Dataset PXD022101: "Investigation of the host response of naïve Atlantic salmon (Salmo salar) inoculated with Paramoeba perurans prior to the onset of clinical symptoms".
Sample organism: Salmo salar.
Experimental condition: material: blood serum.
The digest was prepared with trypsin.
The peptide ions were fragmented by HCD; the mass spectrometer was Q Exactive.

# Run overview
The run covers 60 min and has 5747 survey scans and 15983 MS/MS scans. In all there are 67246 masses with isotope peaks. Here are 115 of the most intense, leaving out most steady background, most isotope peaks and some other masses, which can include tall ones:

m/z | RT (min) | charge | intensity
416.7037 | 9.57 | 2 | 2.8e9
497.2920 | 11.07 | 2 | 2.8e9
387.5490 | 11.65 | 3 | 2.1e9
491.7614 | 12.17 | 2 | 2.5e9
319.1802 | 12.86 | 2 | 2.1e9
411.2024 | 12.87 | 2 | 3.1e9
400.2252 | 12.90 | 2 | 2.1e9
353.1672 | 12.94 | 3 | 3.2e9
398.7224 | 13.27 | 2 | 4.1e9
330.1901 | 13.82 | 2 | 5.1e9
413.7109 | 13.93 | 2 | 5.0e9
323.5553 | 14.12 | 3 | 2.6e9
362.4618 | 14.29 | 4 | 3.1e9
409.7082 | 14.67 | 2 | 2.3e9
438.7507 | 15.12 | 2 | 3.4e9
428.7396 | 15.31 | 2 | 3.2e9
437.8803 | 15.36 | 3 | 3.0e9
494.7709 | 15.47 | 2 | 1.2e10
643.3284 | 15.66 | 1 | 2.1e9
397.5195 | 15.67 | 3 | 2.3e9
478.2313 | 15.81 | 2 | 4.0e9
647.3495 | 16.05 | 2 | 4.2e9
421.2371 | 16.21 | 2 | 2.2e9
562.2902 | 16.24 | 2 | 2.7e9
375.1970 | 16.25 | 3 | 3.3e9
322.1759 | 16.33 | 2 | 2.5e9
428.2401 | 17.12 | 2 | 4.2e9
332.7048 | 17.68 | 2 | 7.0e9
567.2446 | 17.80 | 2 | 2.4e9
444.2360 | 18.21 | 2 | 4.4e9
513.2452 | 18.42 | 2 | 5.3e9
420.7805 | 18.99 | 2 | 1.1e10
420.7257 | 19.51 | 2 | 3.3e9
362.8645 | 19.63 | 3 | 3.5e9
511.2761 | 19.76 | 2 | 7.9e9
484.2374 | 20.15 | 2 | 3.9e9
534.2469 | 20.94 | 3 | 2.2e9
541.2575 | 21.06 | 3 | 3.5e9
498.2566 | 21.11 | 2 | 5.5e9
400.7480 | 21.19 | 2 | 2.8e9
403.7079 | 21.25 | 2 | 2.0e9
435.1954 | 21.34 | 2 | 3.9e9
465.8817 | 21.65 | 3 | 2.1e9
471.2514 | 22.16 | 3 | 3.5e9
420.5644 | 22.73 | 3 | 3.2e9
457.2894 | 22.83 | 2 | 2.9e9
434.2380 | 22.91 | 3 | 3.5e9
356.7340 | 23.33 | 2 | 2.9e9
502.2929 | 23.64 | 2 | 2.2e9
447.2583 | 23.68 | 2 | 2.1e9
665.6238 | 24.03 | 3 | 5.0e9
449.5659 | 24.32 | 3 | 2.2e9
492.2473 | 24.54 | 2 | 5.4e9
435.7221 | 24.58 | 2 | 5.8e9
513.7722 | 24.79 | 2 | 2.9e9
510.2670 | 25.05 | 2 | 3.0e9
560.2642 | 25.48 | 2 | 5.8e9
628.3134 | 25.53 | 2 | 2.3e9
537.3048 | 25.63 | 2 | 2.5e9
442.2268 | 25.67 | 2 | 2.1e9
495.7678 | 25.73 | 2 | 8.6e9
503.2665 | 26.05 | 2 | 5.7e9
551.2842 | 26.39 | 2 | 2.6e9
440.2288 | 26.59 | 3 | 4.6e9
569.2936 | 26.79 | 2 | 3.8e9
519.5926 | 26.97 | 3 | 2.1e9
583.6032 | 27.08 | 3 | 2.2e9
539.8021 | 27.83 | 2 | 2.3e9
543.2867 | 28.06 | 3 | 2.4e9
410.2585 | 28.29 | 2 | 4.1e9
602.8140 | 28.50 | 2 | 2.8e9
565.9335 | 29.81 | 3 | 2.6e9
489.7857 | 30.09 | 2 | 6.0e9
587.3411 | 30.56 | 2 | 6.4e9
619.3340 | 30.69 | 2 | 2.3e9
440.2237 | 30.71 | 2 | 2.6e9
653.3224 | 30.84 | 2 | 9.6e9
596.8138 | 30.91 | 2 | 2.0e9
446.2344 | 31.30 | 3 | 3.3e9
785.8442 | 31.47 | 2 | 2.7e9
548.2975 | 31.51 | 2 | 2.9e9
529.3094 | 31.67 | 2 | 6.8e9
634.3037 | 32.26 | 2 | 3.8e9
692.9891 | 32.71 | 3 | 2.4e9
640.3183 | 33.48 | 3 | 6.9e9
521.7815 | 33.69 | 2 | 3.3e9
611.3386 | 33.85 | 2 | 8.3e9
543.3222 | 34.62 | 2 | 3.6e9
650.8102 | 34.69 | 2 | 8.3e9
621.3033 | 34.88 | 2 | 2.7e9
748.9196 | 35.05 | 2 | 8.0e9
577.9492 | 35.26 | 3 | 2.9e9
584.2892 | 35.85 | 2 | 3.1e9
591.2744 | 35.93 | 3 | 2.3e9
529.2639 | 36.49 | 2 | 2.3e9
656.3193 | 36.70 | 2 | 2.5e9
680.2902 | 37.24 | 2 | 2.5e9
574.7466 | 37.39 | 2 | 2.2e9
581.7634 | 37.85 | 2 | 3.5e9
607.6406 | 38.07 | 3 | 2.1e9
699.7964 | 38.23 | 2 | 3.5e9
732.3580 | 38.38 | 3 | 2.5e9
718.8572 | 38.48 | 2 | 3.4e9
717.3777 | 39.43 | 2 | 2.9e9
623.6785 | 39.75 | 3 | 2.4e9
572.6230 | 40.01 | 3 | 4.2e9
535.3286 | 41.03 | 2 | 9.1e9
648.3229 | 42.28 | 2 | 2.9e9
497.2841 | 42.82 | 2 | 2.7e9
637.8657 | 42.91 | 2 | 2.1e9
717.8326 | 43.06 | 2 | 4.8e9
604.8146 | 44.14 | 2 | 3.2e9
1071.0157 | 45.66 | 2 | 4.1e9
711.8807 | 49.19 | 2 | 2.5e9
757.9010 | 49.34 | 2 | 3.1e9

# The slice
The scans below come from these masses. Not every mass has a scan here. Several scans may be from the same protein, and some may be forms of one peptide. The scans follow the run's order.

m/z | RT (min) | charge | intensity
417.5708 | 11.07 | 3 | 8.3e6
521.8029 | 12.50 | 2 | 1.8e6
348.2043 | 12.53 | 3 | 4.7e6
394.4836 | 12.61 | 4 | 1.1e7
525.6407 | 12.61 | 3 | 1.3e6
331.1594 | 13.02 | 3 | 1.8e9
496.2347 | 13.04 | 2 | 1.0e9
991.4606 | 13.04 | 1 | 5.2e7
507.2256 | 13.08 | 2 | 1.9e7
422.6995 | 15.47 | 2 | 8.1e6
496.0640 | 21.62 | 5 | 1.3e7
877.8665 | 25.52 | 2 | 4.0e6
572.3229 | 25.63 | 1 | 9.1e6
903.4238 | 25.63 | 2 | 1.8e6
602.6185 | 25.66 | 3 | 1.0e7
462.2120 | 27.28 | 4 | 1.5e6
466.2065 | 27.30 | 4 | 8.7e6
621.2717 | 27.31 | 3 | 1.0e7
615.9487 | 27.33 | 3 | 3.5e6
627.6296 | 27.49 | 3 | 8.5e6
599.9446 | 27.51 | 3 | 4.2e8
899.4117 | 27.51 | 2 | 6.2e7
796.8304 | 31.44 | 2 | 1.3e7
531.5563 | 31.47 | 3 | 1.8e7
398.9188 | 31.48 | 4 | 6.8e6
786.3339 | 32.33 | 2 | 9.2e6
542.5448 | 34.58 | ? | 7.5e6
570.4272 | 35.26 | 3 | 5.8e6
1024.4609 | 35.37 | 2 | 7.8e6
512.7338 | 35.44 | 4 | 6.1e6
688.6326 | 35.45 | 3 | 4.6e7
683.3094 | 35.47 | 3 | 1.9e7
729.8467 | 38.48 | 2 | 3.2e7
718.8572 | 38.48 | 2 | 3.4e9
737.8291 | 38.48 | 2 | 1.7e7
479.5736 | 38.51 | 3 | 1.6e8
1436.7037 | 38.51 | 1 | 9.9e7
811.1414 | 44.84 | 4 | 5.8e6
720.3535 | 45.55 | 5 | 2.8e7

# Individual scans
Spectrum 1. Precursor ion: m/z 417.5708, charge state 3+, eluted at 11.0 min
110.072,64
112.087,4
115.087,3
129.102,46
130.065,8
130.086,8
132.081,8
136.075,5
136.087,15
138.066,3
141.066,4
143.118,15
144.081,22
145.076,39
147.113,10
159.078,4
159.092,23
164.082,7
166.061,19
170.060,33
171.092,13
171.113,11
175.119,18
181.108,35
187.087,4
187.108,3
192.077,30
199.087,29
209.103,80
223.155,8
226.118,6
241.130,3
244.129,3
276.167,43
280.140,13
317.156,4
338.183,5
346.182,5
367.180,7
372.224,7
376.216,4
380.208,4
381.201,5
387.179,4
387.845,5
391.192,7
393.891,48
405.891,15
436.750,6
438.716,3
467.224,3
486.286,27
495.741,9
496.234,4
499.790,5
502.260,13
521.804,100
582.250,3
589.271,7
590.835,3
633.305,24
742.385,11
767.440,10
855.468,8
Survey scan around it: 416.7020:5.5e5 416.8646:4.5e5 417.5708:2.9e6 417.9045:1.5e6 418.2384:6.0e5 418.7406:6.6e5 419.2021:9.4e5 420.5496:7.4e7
First choice: AHAVITRPETR
Confidence in the match: very high
Matched peaks: 110.072: imm H, 112.087: imm R-NH3, 143.118: internal AV-CO, 171.113: internal AV, 175.119: y1, 181.108: a2, 209.103: b2, 276.167: y2, 280.140: b3, 380.208: y6++, 393.891: y10+++, 436.750: y7++, 486.286: y8++, 502.260: y4, 521.804: y9++, 742.385: y6-NH3, 855.468: y7-NH3

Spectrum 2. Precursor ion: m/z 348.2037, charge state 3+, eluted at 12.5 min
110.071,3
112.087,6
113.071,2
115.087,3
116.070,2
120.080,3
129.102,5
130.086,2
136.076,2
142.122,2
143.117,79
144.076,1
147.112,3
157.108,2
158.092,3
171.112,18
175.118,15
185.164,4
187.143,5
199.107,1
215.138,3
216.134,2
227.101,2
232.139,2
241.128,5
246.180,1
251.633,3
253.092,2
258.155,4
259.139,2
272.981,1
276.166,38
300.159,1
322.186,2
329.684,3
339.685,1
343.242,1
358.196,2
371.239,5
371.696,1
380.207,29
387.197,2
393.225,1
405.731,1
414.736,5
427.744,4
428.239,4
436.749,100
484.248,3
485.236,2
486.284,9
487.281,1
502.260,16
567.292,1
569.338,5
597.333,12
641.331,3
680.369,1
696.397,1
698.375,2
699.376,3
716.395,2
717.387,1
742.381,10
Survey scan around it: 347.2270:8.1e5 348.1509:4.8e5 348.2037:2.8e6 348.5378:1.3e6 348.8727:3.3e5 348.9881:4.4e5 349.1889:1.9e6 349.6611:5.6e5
Compared with scan 1, the neutral mass is about 208.10 Da lighter. Recurring here: that scan's y1, y2, y4, y6++, y7++ and y8++.
First choice: AVITRPETR
Confidence in the match: very high
Matched peaks: 112.087: imm R-NH3, 143.117: a2, 157.108: y1-H2O, 158.092: y1-NH3, 171.112: b2, 175.118: y1, 187.143: internal IT-CO, 199.107: internal PE-CO, 215.138: internal IT, 227.101: internal PE, 251.633: y4++, 258.155: y2-H2O, 259.139: y2-NH3, 276.166: y2, 329.684: y5++, 371.239: internal ITR, 371.696: y6-NH3++, 380.207: y6++, 387.197: y3-H2O, 427.744: y7-H2O++, 428.239: y7-NH3++, 436.749: y7++, 484.248: y4-H2O, 485.236: y4-NH3, 486.284: y8++, 502.260: y4, 641.331: y5-NH3, 742.381: y6-NH3

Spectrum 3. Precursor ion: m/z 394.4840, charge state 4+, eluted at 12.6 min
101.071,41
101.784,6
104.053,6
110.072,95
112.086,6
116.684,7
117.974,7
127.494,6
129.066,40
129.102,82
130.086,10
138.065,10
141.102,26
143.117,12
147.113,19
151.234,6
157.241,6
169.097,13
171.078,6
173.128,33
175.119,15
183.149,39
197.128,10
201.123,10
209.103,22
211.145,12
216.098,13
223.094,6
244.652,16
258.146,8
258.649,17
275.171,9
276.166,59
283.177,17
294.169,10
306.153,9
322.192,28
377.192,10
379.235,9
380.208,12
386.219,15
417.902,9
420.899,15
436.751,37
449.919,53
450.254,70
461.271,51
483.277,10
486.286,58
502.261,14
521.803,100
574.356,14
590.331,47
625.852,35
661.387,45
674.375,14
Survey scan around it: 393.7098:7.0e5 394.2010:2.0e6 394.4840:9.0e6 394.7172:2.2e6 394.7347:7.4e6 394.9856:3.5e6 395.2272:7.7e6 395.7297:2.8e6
Compared with scan 1, the neutral mass is about 324.22 Da heavier. Recurring here: that scan's y1, y2, y4, y6++, y7++, y8++ and y9++.
First choice: KVPAHAVITRPETR
Confidence in the match: very high
Matched peaks: 110.072: imm H, 112.086: imm R-NH3, 141.102: internal PA-CO, 169.097: internal PA, 175.119: y1, 197.128: internal VP, 209.103: internal AH, 211.145: b2-NH3, 258.649: b5-NH3++, 276.166: y2, 294.169: b6-NH3++, 306.153: internal PAH, 377.192: internal PAHA, 379.235: b4-NH3, 380.208: y6++, 436.751: y7++, 449.919: y12+++, 450.254: y12+++ M+1, 486.286: y8++, 502.261: y4, 521.803: y9++, 590.331: y10++, 625.852: y11++, 674.375: y12++

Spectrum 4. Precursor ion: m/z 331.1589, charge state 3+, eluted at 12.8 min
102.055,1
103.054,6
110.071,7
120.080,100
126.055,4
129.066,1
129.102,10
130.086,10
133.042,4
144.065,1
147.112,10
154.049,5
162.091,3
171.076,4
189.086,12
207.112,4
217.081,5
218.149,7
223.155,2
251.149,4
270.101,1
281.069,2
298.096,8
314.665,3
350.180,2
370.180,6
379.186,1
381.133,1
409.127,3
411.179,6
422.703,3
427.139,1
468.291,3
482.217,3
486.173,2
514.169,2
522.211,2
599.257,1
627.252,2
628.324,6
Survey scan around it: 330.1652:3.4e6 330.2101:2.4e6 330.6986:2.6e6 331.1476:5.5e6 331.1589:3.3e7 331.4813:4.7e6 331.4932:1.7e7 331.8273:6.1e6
First choice: FSEC(+57.02)HLAK
Confidence in the match: very high
Matched peaks: 102.055: imm E, 110.071: imm H, 120.080: imm F, 129.102: y1-H2O, 130.086: y1-NH3, 133.042: imm C(cam), 147.112: y1, 189.086: internal SE-CO, 207.112: a2, 217.081: internal SE, 218.149: y2, 223.155: internal HL-CO, 251.149: internal HL, 270.101: internal C(+57.02)H-CO, 298.096: internal C(+57.02)H, 314.665: y5++, 370.180: y6-H2O++, 379.186: y6++, 409.127: internal EC(+57.02)H-H2O, 411.179: internal C(+57.02)HL, 422.703: y7++, 427.139: internal EC(+57.02)H, 468.291: y4, 482.217: internal C(+57.02)HLA, 514.169: internal SEC(+57.02)H, 628.324: y5

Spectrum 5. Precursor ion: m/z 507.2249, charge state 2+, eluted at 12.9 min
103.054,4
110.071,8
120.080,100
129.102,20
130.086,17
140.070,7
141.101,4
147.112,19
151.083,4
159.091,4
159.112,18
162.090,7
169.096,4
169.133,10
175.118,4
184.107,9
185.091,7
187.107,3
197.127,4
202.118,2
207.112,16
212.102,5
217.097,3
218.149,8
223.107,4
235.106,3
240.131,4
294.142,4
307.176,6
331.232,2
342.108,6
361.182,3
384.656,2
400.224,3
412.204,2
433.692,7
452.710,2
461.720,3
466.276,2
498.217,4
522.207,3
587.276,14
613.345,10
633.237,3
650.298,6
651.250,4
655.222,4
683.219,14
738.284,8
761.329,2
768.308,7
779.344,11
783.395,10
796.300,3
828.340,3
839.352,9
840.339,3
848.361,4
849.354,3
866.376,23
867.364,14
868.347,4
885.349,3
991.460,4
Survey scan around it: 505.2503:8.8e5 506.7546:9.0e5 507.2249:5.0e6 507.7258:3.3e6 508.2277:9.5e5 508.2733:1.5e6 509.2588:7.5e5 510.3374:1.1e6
Against scan 4, the neutral mass is about 21.98 Da heavier. Shared peaks include that scan's y1 and y2. Moved by the same mass, divided by the ion's charge: scan 4's y7++ to 433.692.
First choice: FSEC(+57.02)HLAK + a sodium ion in place of a proton (+21.982 Da) (site open)
Confidence in the match: high
Matched peaks: 110.071: imm H, 120.080: imm F, 129.102: y1-H2O, 130.086: y1-NH3, 147.112: y1, 207.112: a2, 217.097: b2-H2O, 218.149: y2, 235.106: b2, 331.232: y3, 433.692: y7++, 498.217: prec-H2O++, 655.222: a5, 683.219: b5, 761.329: y6-H2O, 768.308: a6, 779.344: y6, 796.300: b6, 848.361: y7-H2O, 849.354: y7-NH3, 866.376: y7

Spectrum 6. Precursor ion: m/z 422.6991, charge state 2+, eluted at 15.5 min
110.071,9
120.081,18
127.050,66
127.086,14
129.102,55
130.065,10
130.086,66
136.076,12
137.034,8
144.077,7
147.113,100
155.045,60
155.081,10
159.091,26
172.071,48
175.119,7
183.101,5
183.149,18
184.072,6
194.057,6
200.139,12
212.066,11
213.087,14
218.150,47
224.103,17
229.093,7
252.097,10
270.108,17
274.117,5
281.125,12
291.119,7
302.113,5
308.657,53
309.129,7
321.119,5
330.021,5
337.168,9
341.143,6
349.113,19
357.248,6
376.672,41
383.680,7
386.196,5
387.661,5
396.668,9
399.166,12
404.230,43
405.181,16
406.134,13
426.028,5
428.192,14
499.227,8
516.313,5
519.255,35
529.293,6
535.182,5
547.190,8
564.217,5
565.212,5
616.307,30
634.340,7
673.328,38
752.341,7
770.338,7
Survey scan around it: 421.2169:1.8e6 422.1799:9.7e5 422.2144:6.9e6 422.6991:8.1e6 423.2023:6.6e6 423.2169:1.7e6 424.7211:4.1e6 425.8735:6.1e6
First choice: GNGPDWAK
Confidence in the match: very high
Matched peaks: 127.086: internal GP-CO, 129.102: y1-H2O, 130.086: y1-NH3, 144.077: a2, 147.113: y1, 155.045: b2-NH3, 155.081: internal GP, 159.091: imm W, 172.071: b2, 200.139: y2-H2O, 212.066: b3-NH3, 213.087: internal PD, 218.150: y2, 229.093: b3, 270.108: internal GPD, 274.117: internal DW-CO, 302.113: internal DW, 308.657: y5++, 337.168: y6++, 399.166: internal PDW, 404.230: y3, 519.255: y4, 616.307: y5, 673.328: y6, 770.338: y7-NH3

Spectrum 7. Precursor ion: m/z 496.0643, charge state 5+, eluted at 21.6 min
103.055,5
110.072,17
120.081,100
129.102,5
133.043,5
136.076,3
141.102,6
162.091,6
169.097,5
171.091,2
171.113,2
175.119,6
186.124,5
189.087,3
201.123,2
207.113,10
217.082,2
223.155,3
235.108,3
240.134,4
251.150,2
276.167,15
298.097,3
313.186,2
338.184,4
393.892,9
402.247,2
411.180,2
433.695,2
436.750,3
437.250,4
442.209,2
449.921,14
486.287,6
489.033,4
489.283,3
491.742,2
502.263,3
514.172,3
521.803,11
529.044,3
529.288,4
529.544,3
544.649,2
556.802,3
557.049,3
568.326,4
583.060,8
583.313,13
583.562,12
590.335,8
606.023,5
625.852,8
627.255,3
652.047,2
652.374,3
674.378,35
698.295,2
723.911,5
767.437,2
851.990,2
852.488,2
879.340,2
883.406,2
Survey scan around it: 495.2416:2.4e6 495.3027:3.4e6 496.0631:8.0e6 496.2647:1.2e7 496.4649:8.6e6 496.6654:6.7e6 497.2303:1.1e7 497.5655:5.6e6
Relative to scan 3, this peptide measures about 901.38 Da heavier. Recurring here: scan 3's y4, y7++, y8++, y9++, y10++, y11++, y12++ and y12+++.
First choice: FSEC(+57.02)HLAK(+57.02)VPAHAVITRPETR
Confidence in the match: moderate
Other possibilities: FSEC(+57.02)H(+57.02)LAKVPAHAVITRPETR - very low
Matched peaks, assuming the first: 110.072: imm H, 120.081: imm F, 133.043: imm C(cam), 141.102: internal PA-CO, 169.097: internal PA, 171.113: internal AV, 175.119: y1, 189.087: internal SE-CO, 207.113: a2, 217.082: internal SE, 223.155: internal HL-CO, 235.108: b2, 251.150: internal HL, 276.167: y2, 298.097: internal C(+57.02)H, 393.892: y10+++, 411.180: internal C(+57.02)HL, 436.750: y7++, 449.921: y12+++, 486.287: y8++, 502.263: y4, 514.172: internal SEC(+57.02)H, 521.803: y9++, 544.649: y14+++, 568.326: y15+++, 590.335: y10++, 606.023: y16+++, 625.852: y11++, 674.378: y12++, 723.911: y13++, 851.990: y15++, 852.488: y15++ M+1

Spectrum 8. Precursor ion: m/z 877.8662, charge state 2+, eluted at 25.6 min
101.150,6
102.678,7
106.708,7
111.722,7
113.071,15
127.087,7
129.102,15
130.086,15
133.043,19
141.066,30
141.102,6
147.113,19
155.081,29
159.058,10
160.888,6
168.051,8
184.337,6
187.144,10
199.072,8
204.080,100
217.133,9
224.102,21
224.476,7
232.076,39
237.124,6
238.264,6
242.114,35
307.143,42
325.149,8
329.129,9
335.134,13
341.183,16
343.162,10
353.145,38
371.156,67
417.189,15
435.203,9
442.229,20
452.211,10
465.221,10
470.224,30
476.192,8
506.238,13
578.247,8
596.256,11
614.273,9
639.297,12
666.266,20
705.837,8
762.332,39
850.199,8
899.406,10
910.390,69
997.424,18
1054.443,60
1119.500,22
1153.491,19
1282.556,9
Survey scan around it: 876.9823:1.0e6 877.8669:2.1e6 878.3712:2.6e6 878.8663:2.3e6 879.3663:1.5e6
First choice: C(+57.02)APGSEVGSPFC(+57.02)AQC(+57.02)K
Confidence in the match: very high
Matched peaks: 127.087: internal PG-CO, 129.102: y1-H2O, 130.086: y1-NH3, 133.043: a1, 147.113: y1, 155.081: internal PG, 204.080: a2, 224.102: internal PGS-H2O, 232.076: b2, 242.114: internal PGS, 307.143: y2, 329.129: b3, 341.183: internal VGSP, 371.156: internal PGSE, 417.189: y3-H2O, 435.203: y3, 470.224: internal PGSEV, 476.192: internal PFC(+57.02)A, 506.238: y4, 666.266: y5, 762.332: y14++, 910.390: y7, 997.424: y8, 1054.443: y9, 1282.556: y11

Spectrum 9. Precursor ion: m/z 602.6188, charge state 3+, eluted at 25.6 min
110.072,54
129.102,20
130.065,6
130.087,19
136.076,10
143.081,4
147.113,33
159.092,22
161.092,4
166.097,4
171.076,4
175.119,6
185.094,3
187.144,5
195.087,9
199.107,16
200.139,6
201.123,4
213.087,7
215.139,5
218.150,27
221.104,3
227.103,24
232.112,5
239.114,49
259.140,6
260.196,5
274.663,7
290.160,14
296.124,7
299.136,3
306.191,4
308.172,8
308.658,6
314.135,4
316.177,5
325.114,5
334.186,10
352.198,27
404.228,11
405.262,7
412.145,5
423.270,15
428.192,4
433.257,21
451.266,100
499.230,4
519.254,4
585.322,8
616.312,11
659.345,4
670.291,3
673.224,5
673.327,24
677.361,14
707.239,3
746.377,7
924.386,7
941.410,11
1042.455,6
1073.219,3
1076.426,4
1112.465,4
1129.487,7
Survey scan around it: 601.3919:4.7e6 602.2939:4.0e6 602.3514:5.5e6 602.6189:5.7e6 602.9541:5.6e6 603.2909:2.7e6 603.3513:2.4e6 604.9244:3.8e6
Against scan 6, this peptide measures about 961.45 Da heavier. The peaks in common include scan 6's y1, y2, y3, y4, y5, y5++ and y6.
First choice: HTIVPESTD(-18.01)GNGPDWAK
Confidence in the match: high
Matched peaks: 110.072: imm H, 129.102: y1-H2O, 130.087: y1-NH3, 147.113: y1, 159.092: imm W, 185.094: internal PD-CO, 187.144: internal TI-CO, 199.107: internal PE-CO, 200.139: y2-H2O, 201.123: y2-NH3, 213.087: internal PD, 215.139: internal TI, 218.150: y2, 221.104: b2-H2O, 227.103: internal PE, 239.114: b2, 274.663: b5++, 296.124: internal PES-H2O, 308.658: y5++, 314.135: internal PES, 334.186: b3-H2O, 352.198: b3, 404.228: y3, 423.270: a4, 433.257: b4-H2O, 451.266: b4, 519.254: y4, 616.312: y5, 659.345: b6-H2O, 673.327: y6, 677.361: b6, 746.377: b7-H2O, 924.386: y9-NH3, 941.410: y9, 1042.455: y10, 1112.465: y11-NH3, 1129.487: y11

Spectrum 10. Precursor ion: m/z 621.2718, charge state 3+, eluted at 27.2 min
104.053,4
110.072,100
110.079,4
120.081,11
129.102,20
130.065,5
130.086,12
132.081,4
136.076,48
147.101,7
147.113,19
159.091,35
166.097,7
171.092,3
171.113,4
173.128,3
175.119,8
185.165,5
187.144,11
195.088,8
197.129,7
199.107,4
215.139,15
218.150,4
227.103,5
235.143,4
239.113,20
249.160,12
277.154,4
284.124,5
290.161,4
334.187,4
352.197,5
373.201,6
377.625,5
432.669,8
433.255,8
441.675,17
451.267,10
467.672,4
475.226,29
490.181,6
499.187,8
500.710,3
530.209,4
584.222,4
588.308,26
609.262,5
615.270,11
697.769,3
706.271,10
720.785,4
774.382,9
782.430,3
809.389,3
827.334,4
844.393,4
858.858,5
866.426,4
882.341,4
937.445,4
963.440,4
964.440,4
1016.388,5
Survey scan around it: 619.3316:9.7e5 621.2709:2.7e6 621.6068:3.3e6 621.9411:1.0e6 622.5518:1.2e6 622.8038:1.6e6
First choice: HTIVPESTDGNGPDWAK with a calcium ion in place of two protons (+37.947 Da) (unlocalised)
Confidence in the match: low
Matched peaks: 110.072: imm H, 129.102: y1-H2O, 130.086: y1-NH3, 147.113: y1, 159.091: imm W, 187.144: internal TI-CO, 197.129: internal VP, 199.107: internal PE-CO, 215.139: internal TI, 218.150: y2, 227.103: internal PE, 239.113: b2, 334.187: b3-H2O, 352.197: b3, 432.669: y8-H2O++, 433.255: b4-H2O, 441.675: y8++, 451.267: b4, 490.181: y9-H2O++, 499.187: y9++, 530.209: internal PESTD, 584.222: y11-H2O++, 615.270: prec-H2O+++, 697.769: y13-NH3++, 706.271: y13++, 720.785: b14-H2O++, 882.341: y8

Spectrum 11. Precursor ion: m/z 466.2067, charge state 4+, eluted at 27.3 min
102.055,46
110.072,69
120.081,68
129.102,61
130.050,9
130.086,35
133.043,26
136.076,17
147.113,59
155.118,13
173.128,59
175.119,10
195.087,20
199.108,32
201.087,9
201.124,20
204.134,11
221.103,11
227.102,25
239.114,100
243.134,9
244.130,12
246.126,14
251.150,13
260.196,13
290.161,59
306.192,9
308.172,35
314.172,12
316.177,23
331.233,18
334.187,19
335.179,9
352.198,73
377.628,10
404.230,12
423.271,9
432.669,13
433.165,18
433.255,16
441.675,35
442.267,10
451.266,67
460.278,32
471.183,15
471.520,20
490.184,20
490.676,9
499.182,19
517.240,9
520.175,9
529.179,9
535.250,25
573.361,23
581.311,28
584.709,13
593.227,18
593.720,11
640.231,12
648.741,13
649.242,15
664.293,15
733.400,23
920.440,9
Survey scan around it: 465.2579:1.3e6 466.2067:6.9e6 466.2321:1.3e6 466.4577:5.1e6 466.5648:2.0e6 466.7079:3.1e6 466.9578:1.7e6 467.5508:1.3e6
Against scan 9, the neutral mass is about 55.96 Da heavier. The peaks in common include that scan's b2, b3, b4, y1 and y3.
First choice: HTIVPESTDGNGPDWAK plus a calcium ion in place of two protons (+37.947 Da), site not determined
Confidence in the match: high
Matched peaks: 102.055: imm E, 110.072: imm H, 129.102: y1-H2O, 130.086: y1-NH3, 147.113: y1, 199.108: internal PE-CO, 201.124: y2-NH3, 221.103: b2-H2O, 227.102: internal PE, 239.114: b2, 334.187: b3-H2O, 352.198: b3, 404.230: y3, 423.271: a4, 432.669: y8-H2O++, 433.165: y8-NH3++, 433.255: b4-H2O, 441.675: y8++, 451.266: b4, 490.184: y9-H2O++, 490.676: y9-NH3++, 584.709: y11-NH3++, 593.227: y11++, 648.741: y12-H2O++, 649.242: y12-NH3++

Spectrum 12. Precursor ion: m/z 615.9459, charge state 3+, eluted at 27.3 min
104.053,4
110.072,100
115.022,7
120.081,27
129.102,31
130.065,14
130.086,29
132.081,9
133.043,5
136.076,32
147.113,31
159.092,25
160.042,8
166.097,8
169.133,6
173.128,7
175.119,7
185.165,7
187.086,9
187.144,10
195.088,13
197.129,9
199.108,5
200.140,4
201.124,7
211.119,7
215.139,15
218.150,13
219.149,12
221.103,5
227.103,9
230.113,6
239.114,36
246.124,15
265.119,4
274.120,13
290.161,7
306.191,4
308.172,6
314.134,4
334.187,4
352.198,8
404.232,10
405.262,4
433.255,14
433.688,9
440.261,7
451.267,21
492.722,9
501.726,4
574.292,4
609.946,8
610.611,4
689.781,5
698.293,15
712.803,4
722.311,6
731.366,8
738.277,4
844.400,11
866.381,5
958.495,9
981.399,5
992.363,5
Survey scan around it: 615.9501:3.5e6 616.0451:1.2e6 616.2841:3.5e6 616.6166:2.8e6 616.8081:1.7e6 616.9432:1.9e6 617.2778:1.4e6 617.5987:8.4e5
Against scan 11, this peptide measures about 15.98 Da lighter. Recurring here: that scan's b2, b3, b4, y1 and y3. Shifted by that mass, divided by the ion's charge: that scan's y8++ to 433.688.
First choice: HTIVPESTDGNGPDWAK plus a sodium ion in place of a proton (+21.982 Da), site not determined
Confidence in the match: high
Matched peaks: 110.072: imm H, 129.102: y1-H2O, 130.086: y1-NH3, 147.113: y1, 159.092: imm W, 169.133: internal VP-CO, 187.144: internal TI-CO, 197.129: internal VP, 199.108: internal PE-CO, 200.140: y2-H2O, 201.124: y2-NH3, 211.119: a2, 215.139: internal TI, 218.150: y2, 221.103: b2-H2O, 227.103: internal PE, 239.114: b2, 314.134: internal PES, 334.187: b3-H2O, 352.198: b3, 404.232: y3, 433.255: b4-H2O, 433.688: y8++, 451.267: b4, 609.946: prec-H2O+++, 689.781: y13-NH3++, 698.293: y13++, 712.803: b14-H2O++, 866.381: y8, 981.399: y9

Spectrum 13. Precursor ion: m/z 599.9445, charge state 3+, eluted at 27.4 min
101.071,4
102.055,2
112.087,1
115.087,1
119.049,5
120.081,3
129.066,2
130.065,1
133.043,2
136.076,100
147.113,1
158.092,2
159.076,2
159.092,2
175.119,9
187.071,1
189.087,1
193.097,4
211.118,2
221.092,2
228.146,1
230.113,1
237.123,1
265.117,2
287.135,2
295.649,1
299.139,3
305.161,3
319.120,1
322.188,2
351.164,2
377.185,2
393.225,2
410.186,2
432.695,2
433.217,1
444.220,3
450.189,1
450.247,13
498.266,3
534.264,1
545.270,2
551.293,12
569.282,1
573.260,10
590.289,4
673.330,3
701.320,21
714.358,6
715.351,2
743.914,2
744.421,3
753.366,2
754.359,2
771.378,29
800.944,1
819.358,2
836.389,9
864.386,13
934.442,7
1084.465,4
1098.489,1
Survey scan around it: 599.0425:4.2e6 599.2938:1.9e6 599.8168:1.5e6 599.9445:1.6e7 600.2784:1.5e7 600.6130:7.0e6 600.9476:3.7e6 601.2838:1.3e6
First choice: ARSEEQYYGYTGAFR
Confidence in the match: very high
Matched peaks: 101.071: imm Q, 102.055: imm E, 112.087: imm R-NH3, 120.081: imm F, 129.066: internal GA, 136.076: imm Y, 158.092: b3++, 159.076: internal TG, 175.119: y1, 193.097: internal YG-CO, 211.118: b2-NH3, 221.092: internal YG, 228.146: b2, 230.113: internal TGA, 237.123: internal YT-CO, 265.117: internal YT, 287.135: b5++, 305.161: y2-NH3, 322.188: y2, 351.164: b6++, 377.185: y7-H2O++, 393.225: y3, 432.695: b7++, 433.217: y4-NH3, 444.220: b4, 450.247: y4, 534.264: y5-NH3, 545.270: a5, 551.293: y5, 573.260: b5, 673.330: a6, 701.320: b6, 714.358: y6, 753.366: y7-H2O, 754.359: y7-NH3, 771.378: y7, 836.389: a7, 864.386: b7, 934.442: y8, 1084.465: b9

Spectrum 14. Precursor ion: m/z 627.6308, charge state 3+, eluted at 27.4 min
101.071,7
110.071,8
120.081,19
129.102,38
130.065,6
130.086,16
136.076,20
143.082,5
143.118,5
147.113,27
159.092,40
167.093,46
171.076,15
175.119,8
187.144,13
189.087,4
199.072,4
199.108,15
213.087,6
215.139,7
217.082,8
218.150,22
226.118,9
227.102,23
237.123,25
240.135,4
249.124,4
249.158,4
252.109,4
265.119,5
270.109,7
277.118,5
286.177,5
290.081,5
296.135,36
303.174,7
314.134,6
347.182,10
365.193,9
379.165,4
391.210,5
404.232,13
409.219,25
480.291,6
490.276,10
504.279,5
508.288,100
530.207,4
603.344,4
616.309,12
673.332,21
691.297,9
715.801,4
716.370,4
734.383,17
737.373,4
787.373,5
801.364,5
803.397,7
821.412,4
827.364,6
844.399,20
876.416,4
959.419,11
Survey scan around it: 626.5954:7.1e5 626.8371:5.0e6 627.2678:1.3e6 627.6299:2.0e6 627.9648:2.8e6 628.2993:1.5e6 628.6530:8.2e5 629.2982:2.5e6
Relative to scan 12, the neutral mass is about 35.05 Da heavier. The peaks in common include scan 12's y1, y2 and y3.
First choice: H(+57.02)TIVPESTDGNGPDWAK
Confidence in the match: low
Other possibilities: (+57.02)-HTIVPESTDGNGPDWAK - very low
Matched peaks, assuming the first: 110.071: imm H, 129.102: y1-H2O, 130.086: y1-NH3, 147.113: y1, 159.092: imm W, 167.093: a1, 171.076: internal ST-H2O, 187.144: internal TI-CO, 189.087: internal ST, 199.072: internal ES-H2O, 199.108: internal PE-CO, 213.087: internal PD, 215.139: internal TI, 217.082: internal ES, 218.150: y2, 227.102: internal PE, 270.109: internal GPD, 296.135: b2, 303.174: b5++, 314.134: internal PES, 391.210: b3-H2O, 404.232: y3, 409.219: b3, 480.291: a4, 490.276: b4-H2O, 508.288: b4, 530.207: internal PESTD, 616.309: y5, 673.332: y6, 716.370: b6-H2O, 734.383: b6, 787.373: y7, 803.397: b7-H2O, 821.412: b7, 827.364: y8-NH3, 844.399: y8, 959.419: y9

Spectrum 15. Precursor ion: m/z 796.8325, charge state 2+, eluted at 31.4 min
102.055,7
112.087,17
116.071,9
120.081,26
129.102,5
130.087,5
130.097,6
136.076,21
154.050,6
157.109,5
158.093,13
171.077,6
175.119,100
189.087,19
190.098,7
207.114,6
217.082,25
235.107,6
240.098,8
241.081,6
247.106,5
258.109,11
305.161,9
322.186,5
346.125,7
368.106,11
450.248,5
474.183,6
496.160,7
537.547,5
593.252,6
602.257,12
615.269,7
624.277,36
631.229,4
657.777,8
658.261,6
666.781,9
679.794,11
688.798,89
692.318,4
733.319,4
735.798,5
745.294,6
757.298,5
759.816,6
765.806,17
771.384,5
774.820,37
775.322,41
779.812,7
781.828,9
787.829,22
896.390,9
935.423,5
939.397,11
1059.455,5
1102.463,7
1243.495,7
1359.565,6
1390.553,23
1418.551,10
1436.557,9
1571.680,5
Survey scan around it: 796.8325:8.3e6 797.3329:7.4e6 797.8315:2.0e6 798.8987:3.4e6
Against scan 13, this peptide measures about 205.16 Da lighter. The peaks in common include that scan's y1, y2, y4 and y7. Shifted by that mass: scan 13's b5 to 368.106 (b3 here), b6 to 496.160 (b4 here).
First choice: SEEQYYGYTGAFR, carrying a sodium ion in place of a proton (+21.982 Da) at an undetermined site
Confidence in the match: high
Matched peaks: 102.055: imm E, 112.087: imm R-NH3, 120.081: imm F, 136.076: imm Y, 157.109: y1-H2O, 158.093: y1-NH3, 175.119: y1, 189.087: a2, 217.082: b2, 305.161: y2-NH3, 322.186: y2, 368.106: b3, 450.248: y4, 496.160: b4, 679.794: y11-H2O++, 688.798: y11++, 771.384: y7, 787.829: prec-H2O++, 1359.565: y11-NH3, 1390.553: a12, 1418.551: b12

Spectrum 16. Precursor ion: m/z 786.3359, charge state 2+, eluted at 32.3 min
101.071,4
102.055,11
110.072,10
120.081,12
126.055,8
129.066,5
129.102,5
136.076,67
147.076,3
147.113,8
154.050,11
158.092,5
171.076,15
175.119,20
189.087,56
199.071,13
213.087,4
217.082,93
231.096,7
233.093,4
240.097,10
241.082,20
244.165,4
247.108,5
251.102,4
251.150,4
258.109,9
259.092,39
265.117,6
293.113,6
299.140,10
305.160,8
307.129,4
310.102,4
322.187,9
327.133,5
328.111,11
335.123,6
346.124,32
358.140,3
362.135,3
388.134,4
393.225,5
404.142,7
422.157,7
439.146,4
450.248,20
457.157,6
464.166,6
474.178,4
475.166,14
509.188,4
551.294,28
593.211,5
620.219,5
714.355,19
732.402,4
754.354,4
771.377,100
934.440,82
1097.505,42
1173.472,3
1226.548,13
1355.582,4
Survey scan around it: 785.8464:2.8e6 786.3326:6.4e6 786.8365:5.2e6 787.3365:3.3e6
Against scan 15, this peptide measures about 20.99 Da lighter. The peaks in common include that scan's b2, y1, y2, y4 and y7. Shifted by that mass: scan 15's b4 to 475.166.
First choice: SEEQ(+0.98)YYGYTGAFR
Confidence in the match: very high
Matched peaks: 101.071: internal GA-CO, 102.055: imm E, 120.081: imm F, 129.066: internal GA, 136.076: imm Y, 158.092: y1-NH3, 175.119: y1, 189.087: a2, 199.071: b2-H2O, 217.082: b2, 231.096: internal EE-CO, 241.082: internal EE-H2O, 247.108: internal YT-H2O, 259.092: internal EE, 265.117: internal YT, 293.113: internal Q(+0.98)Y, 299.140: internal YY-CO, 305.160: y2-NH3, 322.187: y2, 327.133: internal YY, 328.111: b3-H2O, 346.124: b3, 388.134: internal EEQ(+0.98), 393.225: y3, 404.142: internal EQ(+0.98)Y-H2O, 422.157: internal EQ(+0.98)Y, 450.248: y4, 457.157: b4-H2O, 475.166: b4, 551.294: y5, 620.219: b5-H2O, 714.355: y6, 754.354: y7-NH3, 771.377: y7, 934.440: y8, 1097.505: y9, 1226.548: y10, 1355.582: y11

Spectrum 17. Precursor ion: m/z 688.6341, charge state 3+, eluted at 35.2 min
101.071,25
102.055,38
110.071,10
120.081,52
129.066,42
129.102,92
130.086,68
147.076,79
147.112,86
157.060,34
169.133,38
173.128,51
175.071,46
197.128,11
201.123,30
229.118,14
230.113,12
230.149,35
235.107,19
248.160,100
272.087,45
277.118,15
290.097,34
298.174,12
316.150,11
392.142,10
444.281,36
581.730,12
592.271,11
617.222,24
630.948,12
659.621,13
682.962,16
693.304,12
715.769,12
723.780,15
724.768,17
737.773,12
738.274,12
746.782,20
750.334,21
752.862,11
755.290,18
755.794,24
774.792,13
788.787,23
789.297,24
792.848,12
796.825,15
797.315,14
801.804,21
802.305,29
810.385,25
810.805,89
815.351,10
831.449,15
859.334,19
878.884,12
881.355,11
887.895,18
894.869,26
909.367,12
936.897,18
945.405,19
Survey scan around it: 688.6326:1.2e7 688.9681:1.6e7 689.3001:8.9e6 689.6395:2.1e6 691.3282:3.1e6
First choice: SSDFELLC(+57.02)QDGTTQPVTK plus a calcium ion in place of two protons (+37.947 Da), site not determined
Confidence in the match: low
Matched peaks: 101.071: imm Q, 102.055: imm E, 120.081: imm F, 129.102: y1-H2O, 130.086: y1-NH3, 147.076: a2, 147.112: y1, 157.060: b2-H2O, 169.133: internal PV-CO, 173.128: internal VT-CO, 175.071: b2, 197.128: internal PV, 201.123: internal VT, 230.113: internal TQ, 230.149: y2-H2O, 248.160: y2, 272.087: b3-H2O, 277.118: internal FE, 290.097: b3, 298.174: internal PVT, 392.142: internal DFE, 444.281: y4, 592.271: y15+++, 659.621: y17+++, 682.962: prec-NH3+++, 693.304: y12++, 831.449: y8, 887.895: y15++, 936.897: y16-NH3++, 945.405: y16++

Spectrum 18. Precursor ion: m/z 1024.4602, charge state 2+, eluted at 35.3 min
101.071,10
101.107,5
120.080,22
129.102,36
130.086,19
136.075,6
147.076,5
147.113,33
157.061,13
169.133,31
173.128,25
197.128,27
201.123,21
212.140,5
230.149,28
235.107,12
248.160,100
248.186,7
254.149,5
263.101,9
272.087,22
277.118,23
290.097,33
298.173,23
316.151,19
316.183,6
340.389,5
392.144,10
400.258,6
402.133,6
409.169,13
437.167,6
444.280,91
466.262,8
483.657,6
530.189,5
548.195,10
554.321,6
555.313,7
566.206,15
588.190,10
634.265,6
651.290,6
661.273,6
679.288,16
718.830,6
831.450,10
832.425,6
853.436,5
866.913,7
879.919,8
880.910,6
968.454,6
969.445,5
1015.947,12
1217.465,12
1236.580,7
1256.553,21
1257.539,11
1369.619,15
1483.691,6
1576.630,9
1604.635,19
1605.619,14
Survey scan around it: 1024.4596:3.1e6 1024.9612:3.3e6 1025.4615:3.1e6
First choice: SSDFELLC(+57.02)QDGTTQPVTK, carrying a sodium ion in place of a proton (+21.982 Da) at an undetermined site
Confidence in the match: high
Matched peaks: 101.071: imm Q, 101.107: imm K, 120.080: imm F, 129.102: y1-H2O, 130.086: y1-NH3, 147.076: a2, 147.113: y1, 157.061: b2-H2O, 169.133: internal PV-CO, 173.128: internal VT-CO, 197.128: internal PV, 201.123: internal VT, 230.149: y2-H2O, 235.107: internal DF-CO, 248.160: y2, 263.101: internal DF, 272.087: b3-H2O, 277.118: internal FE, 290.097: b3, 298.173: internal PVT, 392.144: internal DFE, 409.169: a4, 437.167: b4, 444.280: y4, 548.195: b5-H2O, 554.321: y5-H2O, 555.313: y5-NH3, 566.206: b5, 661.273: b6-H2O, 679.288: b6, 831.450: y8, 879.919: y15++, 968.454: y9, 1015.947: prec-NH3++, 1217.465: b10, 1256.553: y11, 1369.619: y12, 1604.635: b14

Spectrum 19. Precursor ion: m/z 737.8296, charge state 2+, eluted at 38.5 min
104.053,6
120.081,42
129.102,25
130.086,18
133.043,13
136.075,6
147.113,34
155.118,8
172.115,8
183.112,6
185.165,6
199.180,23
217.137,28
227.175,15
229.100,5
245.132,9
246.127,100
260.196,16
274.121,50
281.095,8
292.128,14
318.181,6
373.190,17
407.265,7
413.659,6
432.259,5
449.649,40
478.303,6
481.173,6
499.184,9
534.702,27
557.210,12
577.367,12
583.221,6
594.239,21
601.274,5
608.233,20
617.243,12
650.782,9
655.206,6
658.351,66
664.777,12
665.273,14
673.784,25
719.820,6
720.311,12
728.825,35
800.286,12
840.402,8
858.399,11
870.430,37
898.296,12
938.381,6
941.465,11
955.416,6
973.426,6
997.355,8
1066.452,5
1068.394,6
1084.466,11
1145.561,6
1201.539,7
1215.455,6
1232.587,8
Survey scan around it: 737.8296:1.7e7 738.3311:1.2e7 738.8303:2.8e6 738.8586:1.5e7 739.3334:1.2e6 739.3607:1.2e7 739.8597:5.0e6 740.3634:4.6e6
First choice: C(+57.02)LVEDAGDVAFIK with a calcium ion in place of two protons (+37.947 Da); the site is not settled
Confidence in the match: high
Matched peaks: 120.081: imm F, 129.102: y1-H2O, 130.086: y1-NH3, 133.043: a1, 147.113: y1, 246.127: a2, 260.196: y2, 274.121: b2, 318.181: internal VAF, 373.190: b3, 407.265: y3, 478.303: y4, 577.367: y5, 601.274: y11++, 655.206: b5, 728.825: prec-H2O++, 898.296: b8, 955.416: y9-H2O, 973.426: y9, 997.355: b9, 1068.394: b10, 1084.466: y10-H2O, 1201.539: y11, 1215.455: b11

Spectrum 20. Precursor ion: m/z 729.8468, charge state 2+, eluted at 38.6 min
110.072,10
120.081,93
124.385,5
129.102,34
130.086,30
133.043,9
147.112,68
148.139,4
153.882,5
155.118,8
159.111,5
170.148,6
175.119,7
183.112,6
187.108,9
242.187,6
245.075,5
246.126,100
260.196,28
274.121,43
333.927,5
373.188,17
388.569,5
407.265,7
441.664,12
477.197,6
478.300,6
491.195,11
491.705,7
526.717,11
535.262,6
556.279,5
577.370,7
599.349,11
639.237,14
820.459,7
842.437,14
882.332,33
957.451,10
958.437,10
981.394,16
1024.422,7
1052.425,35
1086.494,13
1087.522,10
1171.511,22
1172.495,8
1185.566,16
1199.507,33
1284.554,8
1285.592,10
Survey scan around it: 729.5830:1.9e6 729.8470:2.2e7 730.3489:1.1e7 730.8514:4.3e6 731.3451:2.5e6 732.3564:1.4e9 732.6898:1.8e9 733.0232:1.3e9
Compared with scan 19, the neutral mass is about 15.97 Da lighter. The peaks in common include scan 19's b2, b3, y1, y2, y3, y4 and y5. Shifted by that mass: that scan's b5 to 639.237, b8 to 882.332, b9 to 981.394, b10 to 1052.425, b11 to 1199.507.
First choice: C(+57.02)LVEDAGDVAFIK, carrying a sodium ion in place of a proton (+21.982 Da) at an undetermined site
Confidence in the match: high
Matched peaks: 120.081: imm F, 129.102: y1-H2O, 130.086: y1-NH3, 133.043: a1, 147.112: y1, 242.187: y2-H2O, 246.126: a2, 260.196: y2, 274.121: b2, 373.188: b3, 407.265: y3, 478.300: y4, 577.370: y5, 639.237: b5, 820.459: y8, 882.332: b8, 957.451: y9, 981.394: b9, 1052.425: b10, 1086.494: y10, 1171.511: a11, 1185.566: y11, 1199.507: b11

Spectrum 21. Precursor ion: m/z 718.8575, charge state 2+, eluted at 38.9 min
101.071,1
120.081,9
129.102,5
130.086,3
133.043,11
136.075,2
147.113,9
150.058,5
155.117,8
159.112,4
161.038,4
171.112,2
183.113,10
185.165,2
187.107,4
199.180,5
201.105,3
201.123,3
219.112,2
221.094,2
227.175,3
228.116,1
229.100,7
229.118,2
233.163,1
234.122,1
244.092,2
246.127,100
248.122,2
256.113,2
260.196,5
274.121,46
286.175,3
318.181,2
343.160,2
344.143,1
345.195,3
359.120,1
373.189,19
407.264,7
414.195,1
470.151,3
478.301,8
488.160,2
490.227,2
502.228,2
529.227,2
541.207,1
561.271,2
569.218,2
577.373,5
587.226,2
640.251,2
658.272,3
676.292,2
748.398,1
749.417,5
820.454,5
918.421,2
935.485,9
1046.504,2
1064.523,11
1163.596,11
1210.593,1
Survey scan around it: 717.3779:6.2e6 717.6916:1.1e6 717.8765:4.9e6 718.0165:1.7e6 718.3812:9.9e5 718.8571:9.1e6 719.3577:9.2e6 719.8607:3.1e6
Relative to scan 20, this peptide measures about 21.98 Da lighter. Recurring here: scan 20's b2, b3, y1, y2, y3, y4, y5 and y8. Shifted by that mass: scan 20's y9 to 935.485, y10 to 1064.523, y11 to 1163.596.
First choice: C(+57.02)LVEDAGDVAFIK
Confidence in the match: very high
Matched peaks: 120.081: imm F, 129.102: y1-H2O, 130.086: y1-NH3, 133.043: a1, 147.113: y1, 171.112: internal VA, 201.123: internal VE-CO, 219.112: internal AF, 229.118: internal VE, 244.092: internal DAG, 246.127: a2, 256.113: b2-H2O, 260.196: y2, 274.121: b2, 318.181: internal VAF, 343.160: internal AGDV, 344.143: internal VED, 345.195: a3, 359.120: internal DAGD, 373.189: b3, 407.264: y3, 478.301: y4, 502.228: b4, 577.373: y5, 749.417: y7, 820.454: y8, 935.485: y9, 1046.504: y10-H2O, 1064.523: y10, 1163.596: y11

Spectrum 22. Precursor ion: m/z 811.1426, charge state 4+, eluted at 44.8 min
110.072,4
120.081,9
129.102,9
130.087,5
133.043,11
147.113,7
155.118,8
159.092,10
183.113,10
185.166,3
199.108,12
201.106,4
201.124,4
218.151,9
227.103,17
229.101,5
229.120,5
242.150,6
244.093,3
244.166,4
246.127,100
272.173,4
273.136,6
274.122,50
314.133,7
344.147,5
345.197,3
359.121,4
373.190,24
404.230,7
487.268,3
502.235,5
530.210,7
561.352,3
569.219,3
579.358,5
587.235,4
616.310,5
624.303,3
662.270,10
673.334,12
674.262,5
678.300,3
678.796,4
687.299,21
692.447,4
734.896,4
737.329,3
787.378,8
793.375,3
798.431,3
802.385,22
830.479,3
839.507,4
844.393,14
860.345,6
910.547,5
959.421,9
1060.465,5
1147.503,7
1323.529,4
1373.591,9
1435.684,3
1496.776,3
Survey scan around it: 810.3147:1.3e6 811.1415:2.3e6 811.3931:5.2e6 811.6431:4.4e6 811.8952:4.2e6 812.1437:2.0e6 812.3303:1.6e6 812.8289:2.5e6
Compared with scan 21, the neutral mass is about 1804.84 Da heavier. The peaks in common include that scan's b2, b3, b4 and y1.
First choice: C(+57.02)LVEDAGDVAFIKHTIVPESTDGNGPDWAK
Confidence in the match: very high
Matched peaks: 110.072: imm H, 120.081: imm F, 129.102: y1-H2O, 130.087: y1-NH3, 133.043: a1, 147.113: y1, 159.092: imm W, 199.108: internal PE-CO, 201.124: y2-NH3, 218.151: y2, 227.103: internal PE, 229.120: internal VE, 244.093: internal DAG, 246.127: a2, 274.122: b2, 314.133: internal PES, 344.147: internal VED, 345.197: a3, 359.121: internal DAGD, 373.190: b3, 404.230: y3, 502.235: b4, 530.210: internal PESTD, 587.235: internal PESTDG, 616.310: y5, 673.334: y6, 678.300: y13-H2O++, 678.796: y13-NH3++, 687.299: y13++, 787.378: y7, 793.375: y15++, 844.393: y8, 860.345: b8, 959.421: b9, 1060.465: y10, 1147.503: y11, 1373.591: y13

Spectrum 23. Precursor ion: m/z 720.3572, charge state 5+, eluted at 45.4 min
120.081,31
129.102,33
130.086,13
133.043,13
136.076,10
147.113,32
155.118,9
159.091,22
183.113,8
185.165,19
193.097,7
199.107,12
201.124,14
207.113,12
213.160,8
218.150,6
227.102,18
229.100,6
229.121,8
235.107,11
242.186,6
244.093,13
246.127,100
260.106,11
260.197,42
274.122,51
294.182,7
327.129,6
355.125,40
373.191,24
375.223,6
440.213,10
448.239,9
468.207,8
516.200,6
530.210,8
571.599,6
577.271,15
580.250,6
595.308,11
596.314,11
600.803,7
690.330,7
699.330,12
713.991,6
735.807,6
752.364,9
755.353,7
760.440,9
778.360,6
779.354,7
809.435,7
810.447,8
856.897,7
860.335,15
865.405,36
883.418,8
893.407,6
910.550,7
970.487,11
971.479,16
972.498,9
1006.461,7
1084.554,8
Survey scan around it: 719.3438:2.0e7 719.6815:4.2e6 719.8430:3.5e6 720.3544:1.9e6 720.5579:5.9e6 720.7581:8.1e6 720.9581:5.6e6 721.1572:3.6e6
Compared with scan 22, the neutral mass is about 356.21 Da heavier. The peaks in common include scan 22's b2, b3 and y1. Shifted by that mass, divided by the ion's charge: scan 22's y3 to 760.440 (y6 here), y13++ to 865.405 (y16++ here), y15++ to 971.479 (y18++ here).
First choice: C(+57.02)LVEDAGDVAFIKHTIVPESTDGNGPDWAKDLK
Confidence in the match: high
Matched peaks: 120.081: imm F, 129.102: y1-H2O, 130.086: y1-NH3, 133.043: a1, 147.113: y1, 159.091: imm W, 185.165: internal LV-CO, 199.107: internal PE-CO, 213.160: internal LV, 227.102: internal PE, 242.186: y2-H2O, 244.093: internal DAG, 246.127: a2, 260.197: y2, 274.122: b2, 373.191: b3, 375.223: y3, 530.210: internal PESTD, 577.271: y16+++, 600.803: y11++, 752.364: y14++, 760.440: y6, 856.897: y16-NH3++, 865.405: y16++, 971.479: y18++

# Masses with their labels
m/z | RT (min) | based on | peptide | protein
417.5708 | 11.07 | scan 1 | AHAVITRPETR | tf1 (or a close relative)
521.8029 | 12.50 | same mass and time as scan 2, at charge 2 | AVITRPETR | tf1 (or a close relative)
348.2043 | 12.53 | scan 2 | AVITRPETR | tf1 (or a close relative)
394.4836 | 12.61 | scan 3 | KVPAHAVITRPETR | tf1 (or a close relative)
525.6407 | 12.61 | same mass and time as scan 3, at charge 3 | KVPAHAVITRPETR | tf1 (or a close relative)
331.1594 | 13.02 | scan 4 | FSEC(+57.02)HLAK | tf1 (or a close relative)
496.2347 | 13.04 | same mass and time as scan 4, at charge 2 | FSEC(+57.02)HLAK | tf1 (or a close relative)
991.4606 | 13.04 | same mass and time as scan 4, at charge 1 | FSEC(+57.02)HLAK | tf1 (or a close relative)
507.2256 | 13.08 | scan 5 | FSEC(+57.02)HLAK plus a sodium ion in place of a proton (+21.982 Da), site not determined | tf1 (or a close relative)
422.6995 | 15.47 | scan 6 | GNGPDWAK | tf1 (or a close relative)
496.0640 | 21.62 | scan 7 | FSEC(+57.02)HLAK(+57.02)VPAHAVITRPETR (site uncertain) | tf1 (or a close relative)
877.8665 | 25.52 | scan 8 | C(+57.02)APGSEVGSPFC(+57.02)AQC(+57.02)K | tf1 (or a close relative)
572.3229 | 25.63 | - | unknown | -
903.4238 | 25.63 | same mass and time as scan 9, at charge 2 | HTIVPESTD(-18.01)GNGPDWAK | tf1 (or a close relative)
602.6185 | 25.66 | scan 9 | HTIVPESTD(-18.01)GNGPDWAK | tf1 (or a close relative)
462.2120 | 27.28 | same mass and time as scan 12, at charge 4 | HTIVPESTDGNGPDWAK with a sodium ion in place of a proton (+21.982 Da) (unlocalised) | tf1 (or a close relative)
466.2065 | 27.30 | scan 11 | HTIVPESTDGNGPDWAK plus a calcium ion in place of two protons (+37.947 Da), site not determined | tf1 (or a close relative)
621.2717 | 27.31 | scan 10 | HTIVPESTDGNGPDWAK and a calcium ion in place of two protons (+37.947 Da), position not fixed by the fragments (only a guess) | tf1 (or a close relative), if the peptide is right
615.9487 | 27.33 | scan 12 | HTIVPESTDGNGPDWAK with a sodium ion in place of a proton (+21.982 Da) (unlocalised) | tf1 (or a close relative)
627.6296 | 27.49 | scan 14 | H(+57.02)TIVPESTDGNGPDWAK (uncertain) | tf1 (or a close relative), if the peptide is right
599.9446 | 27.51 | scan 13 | ARSEEQYYGYTGAFR | tf1 (or a close relative)
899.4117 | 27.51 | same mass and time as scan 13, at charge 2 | ARSEEQYYGYTGAFR | tf1 (or a close relative)
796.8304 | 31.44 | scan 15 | SEEQYYGYTGAFR and a sodium ion in place of a proton (+21.982 Da), position not fixed by the fragments | tf1 (or a close relative)
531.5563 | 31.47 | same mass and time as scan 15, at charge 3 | SEEQYYGYTGAFR plus a sodium ion in place of a proton (+21.982 Da), site not determined | tf1 (or a close relative)
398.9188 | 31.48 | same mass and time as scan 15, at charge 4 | SEEQYYGYTGAFR with a sodium ion in place of a proton (+21.982 Da); the site is not settled | tf1 (or a close relative)
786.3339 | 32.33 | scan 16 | SEEQ(+0.98)YYGYTGAFR | tf1 (or a close relative)
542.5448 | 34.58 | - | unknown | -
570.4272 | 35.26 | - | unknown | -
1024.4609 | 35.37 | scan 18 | SSDFELLC(+57.02)QDGTTQPVTK plus a sodium ion in place of a proton (+21.982 Da), site not determined | tf1 (or a close relative)
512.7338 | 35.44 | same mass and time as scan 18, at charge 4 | SSDFELLC(+57.02)QDGTTQPVTK + a sodium ion in place of a proton (+21.982 Da) (site open) | tf1 (or a close relative)
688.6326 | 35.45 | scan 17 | SSDFELLC(+57.02)QDGTTQPVTK with a calcium ion in place of two protons (+37.947 Da) (unlocalised) (only a guess) | tf1 (or a close relative), if the peptide is right
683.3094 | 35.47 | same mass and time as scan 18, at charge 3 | SSDFELLC(+57.02)QDGTTQPVTK with a sodium ion in place of a proton (+21.982 Da) (unlocalised) | tf1 (or a close relative)
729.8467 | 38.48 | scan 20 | C(+57.02)LVEDAGDVAFIK and a sodium ion in place of a proton (+21.982 Da), position not fixed by the fragments | tf1 (or a close relative)
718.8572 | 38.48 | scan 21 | C(+57.02)LVEDAGDVAFIK | tf1 (or a close relative)
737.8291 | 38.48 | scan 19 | C(+57.02)LVEDAGDVAFIK and a calcium ion in place of two protons (+37.947 Da), position not fixed by the fragments | tf1 (or a close relative)
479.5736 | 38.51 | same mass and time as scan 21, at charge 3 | C(+57.02)LVEDAGDVAFIK | tf1 (or a close relative)
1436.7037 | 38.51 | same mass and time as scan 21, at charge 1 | C(+57.02)LVEDAGDVAFIK | tf1 (or a close relative)
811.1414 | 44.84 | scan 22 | C(+57.02)LVEDAGDVAFIKHTIVPESTDGNGPDWAK | tf1 (or a close relative)
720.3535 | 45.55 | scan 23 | C(+57.02)LVEDAGDVAFIKHTIVPESTDGNGPDWAKDLK | tf1 (or a close relative)

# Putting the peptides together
- Scans 1, 2, 3, 4, 5, 6, 7, 8, 9, 11, 12, 13, 15, 16, 18, 19, 20, 21, 22 and 23: 14 peptides of Serotransferrin-1 (tf1, P80426). These scans cover residues 485-500 and 514-600 of its 690 residues. Each could also come from a close relative. Scans 10, 14 and 17 may belong here too.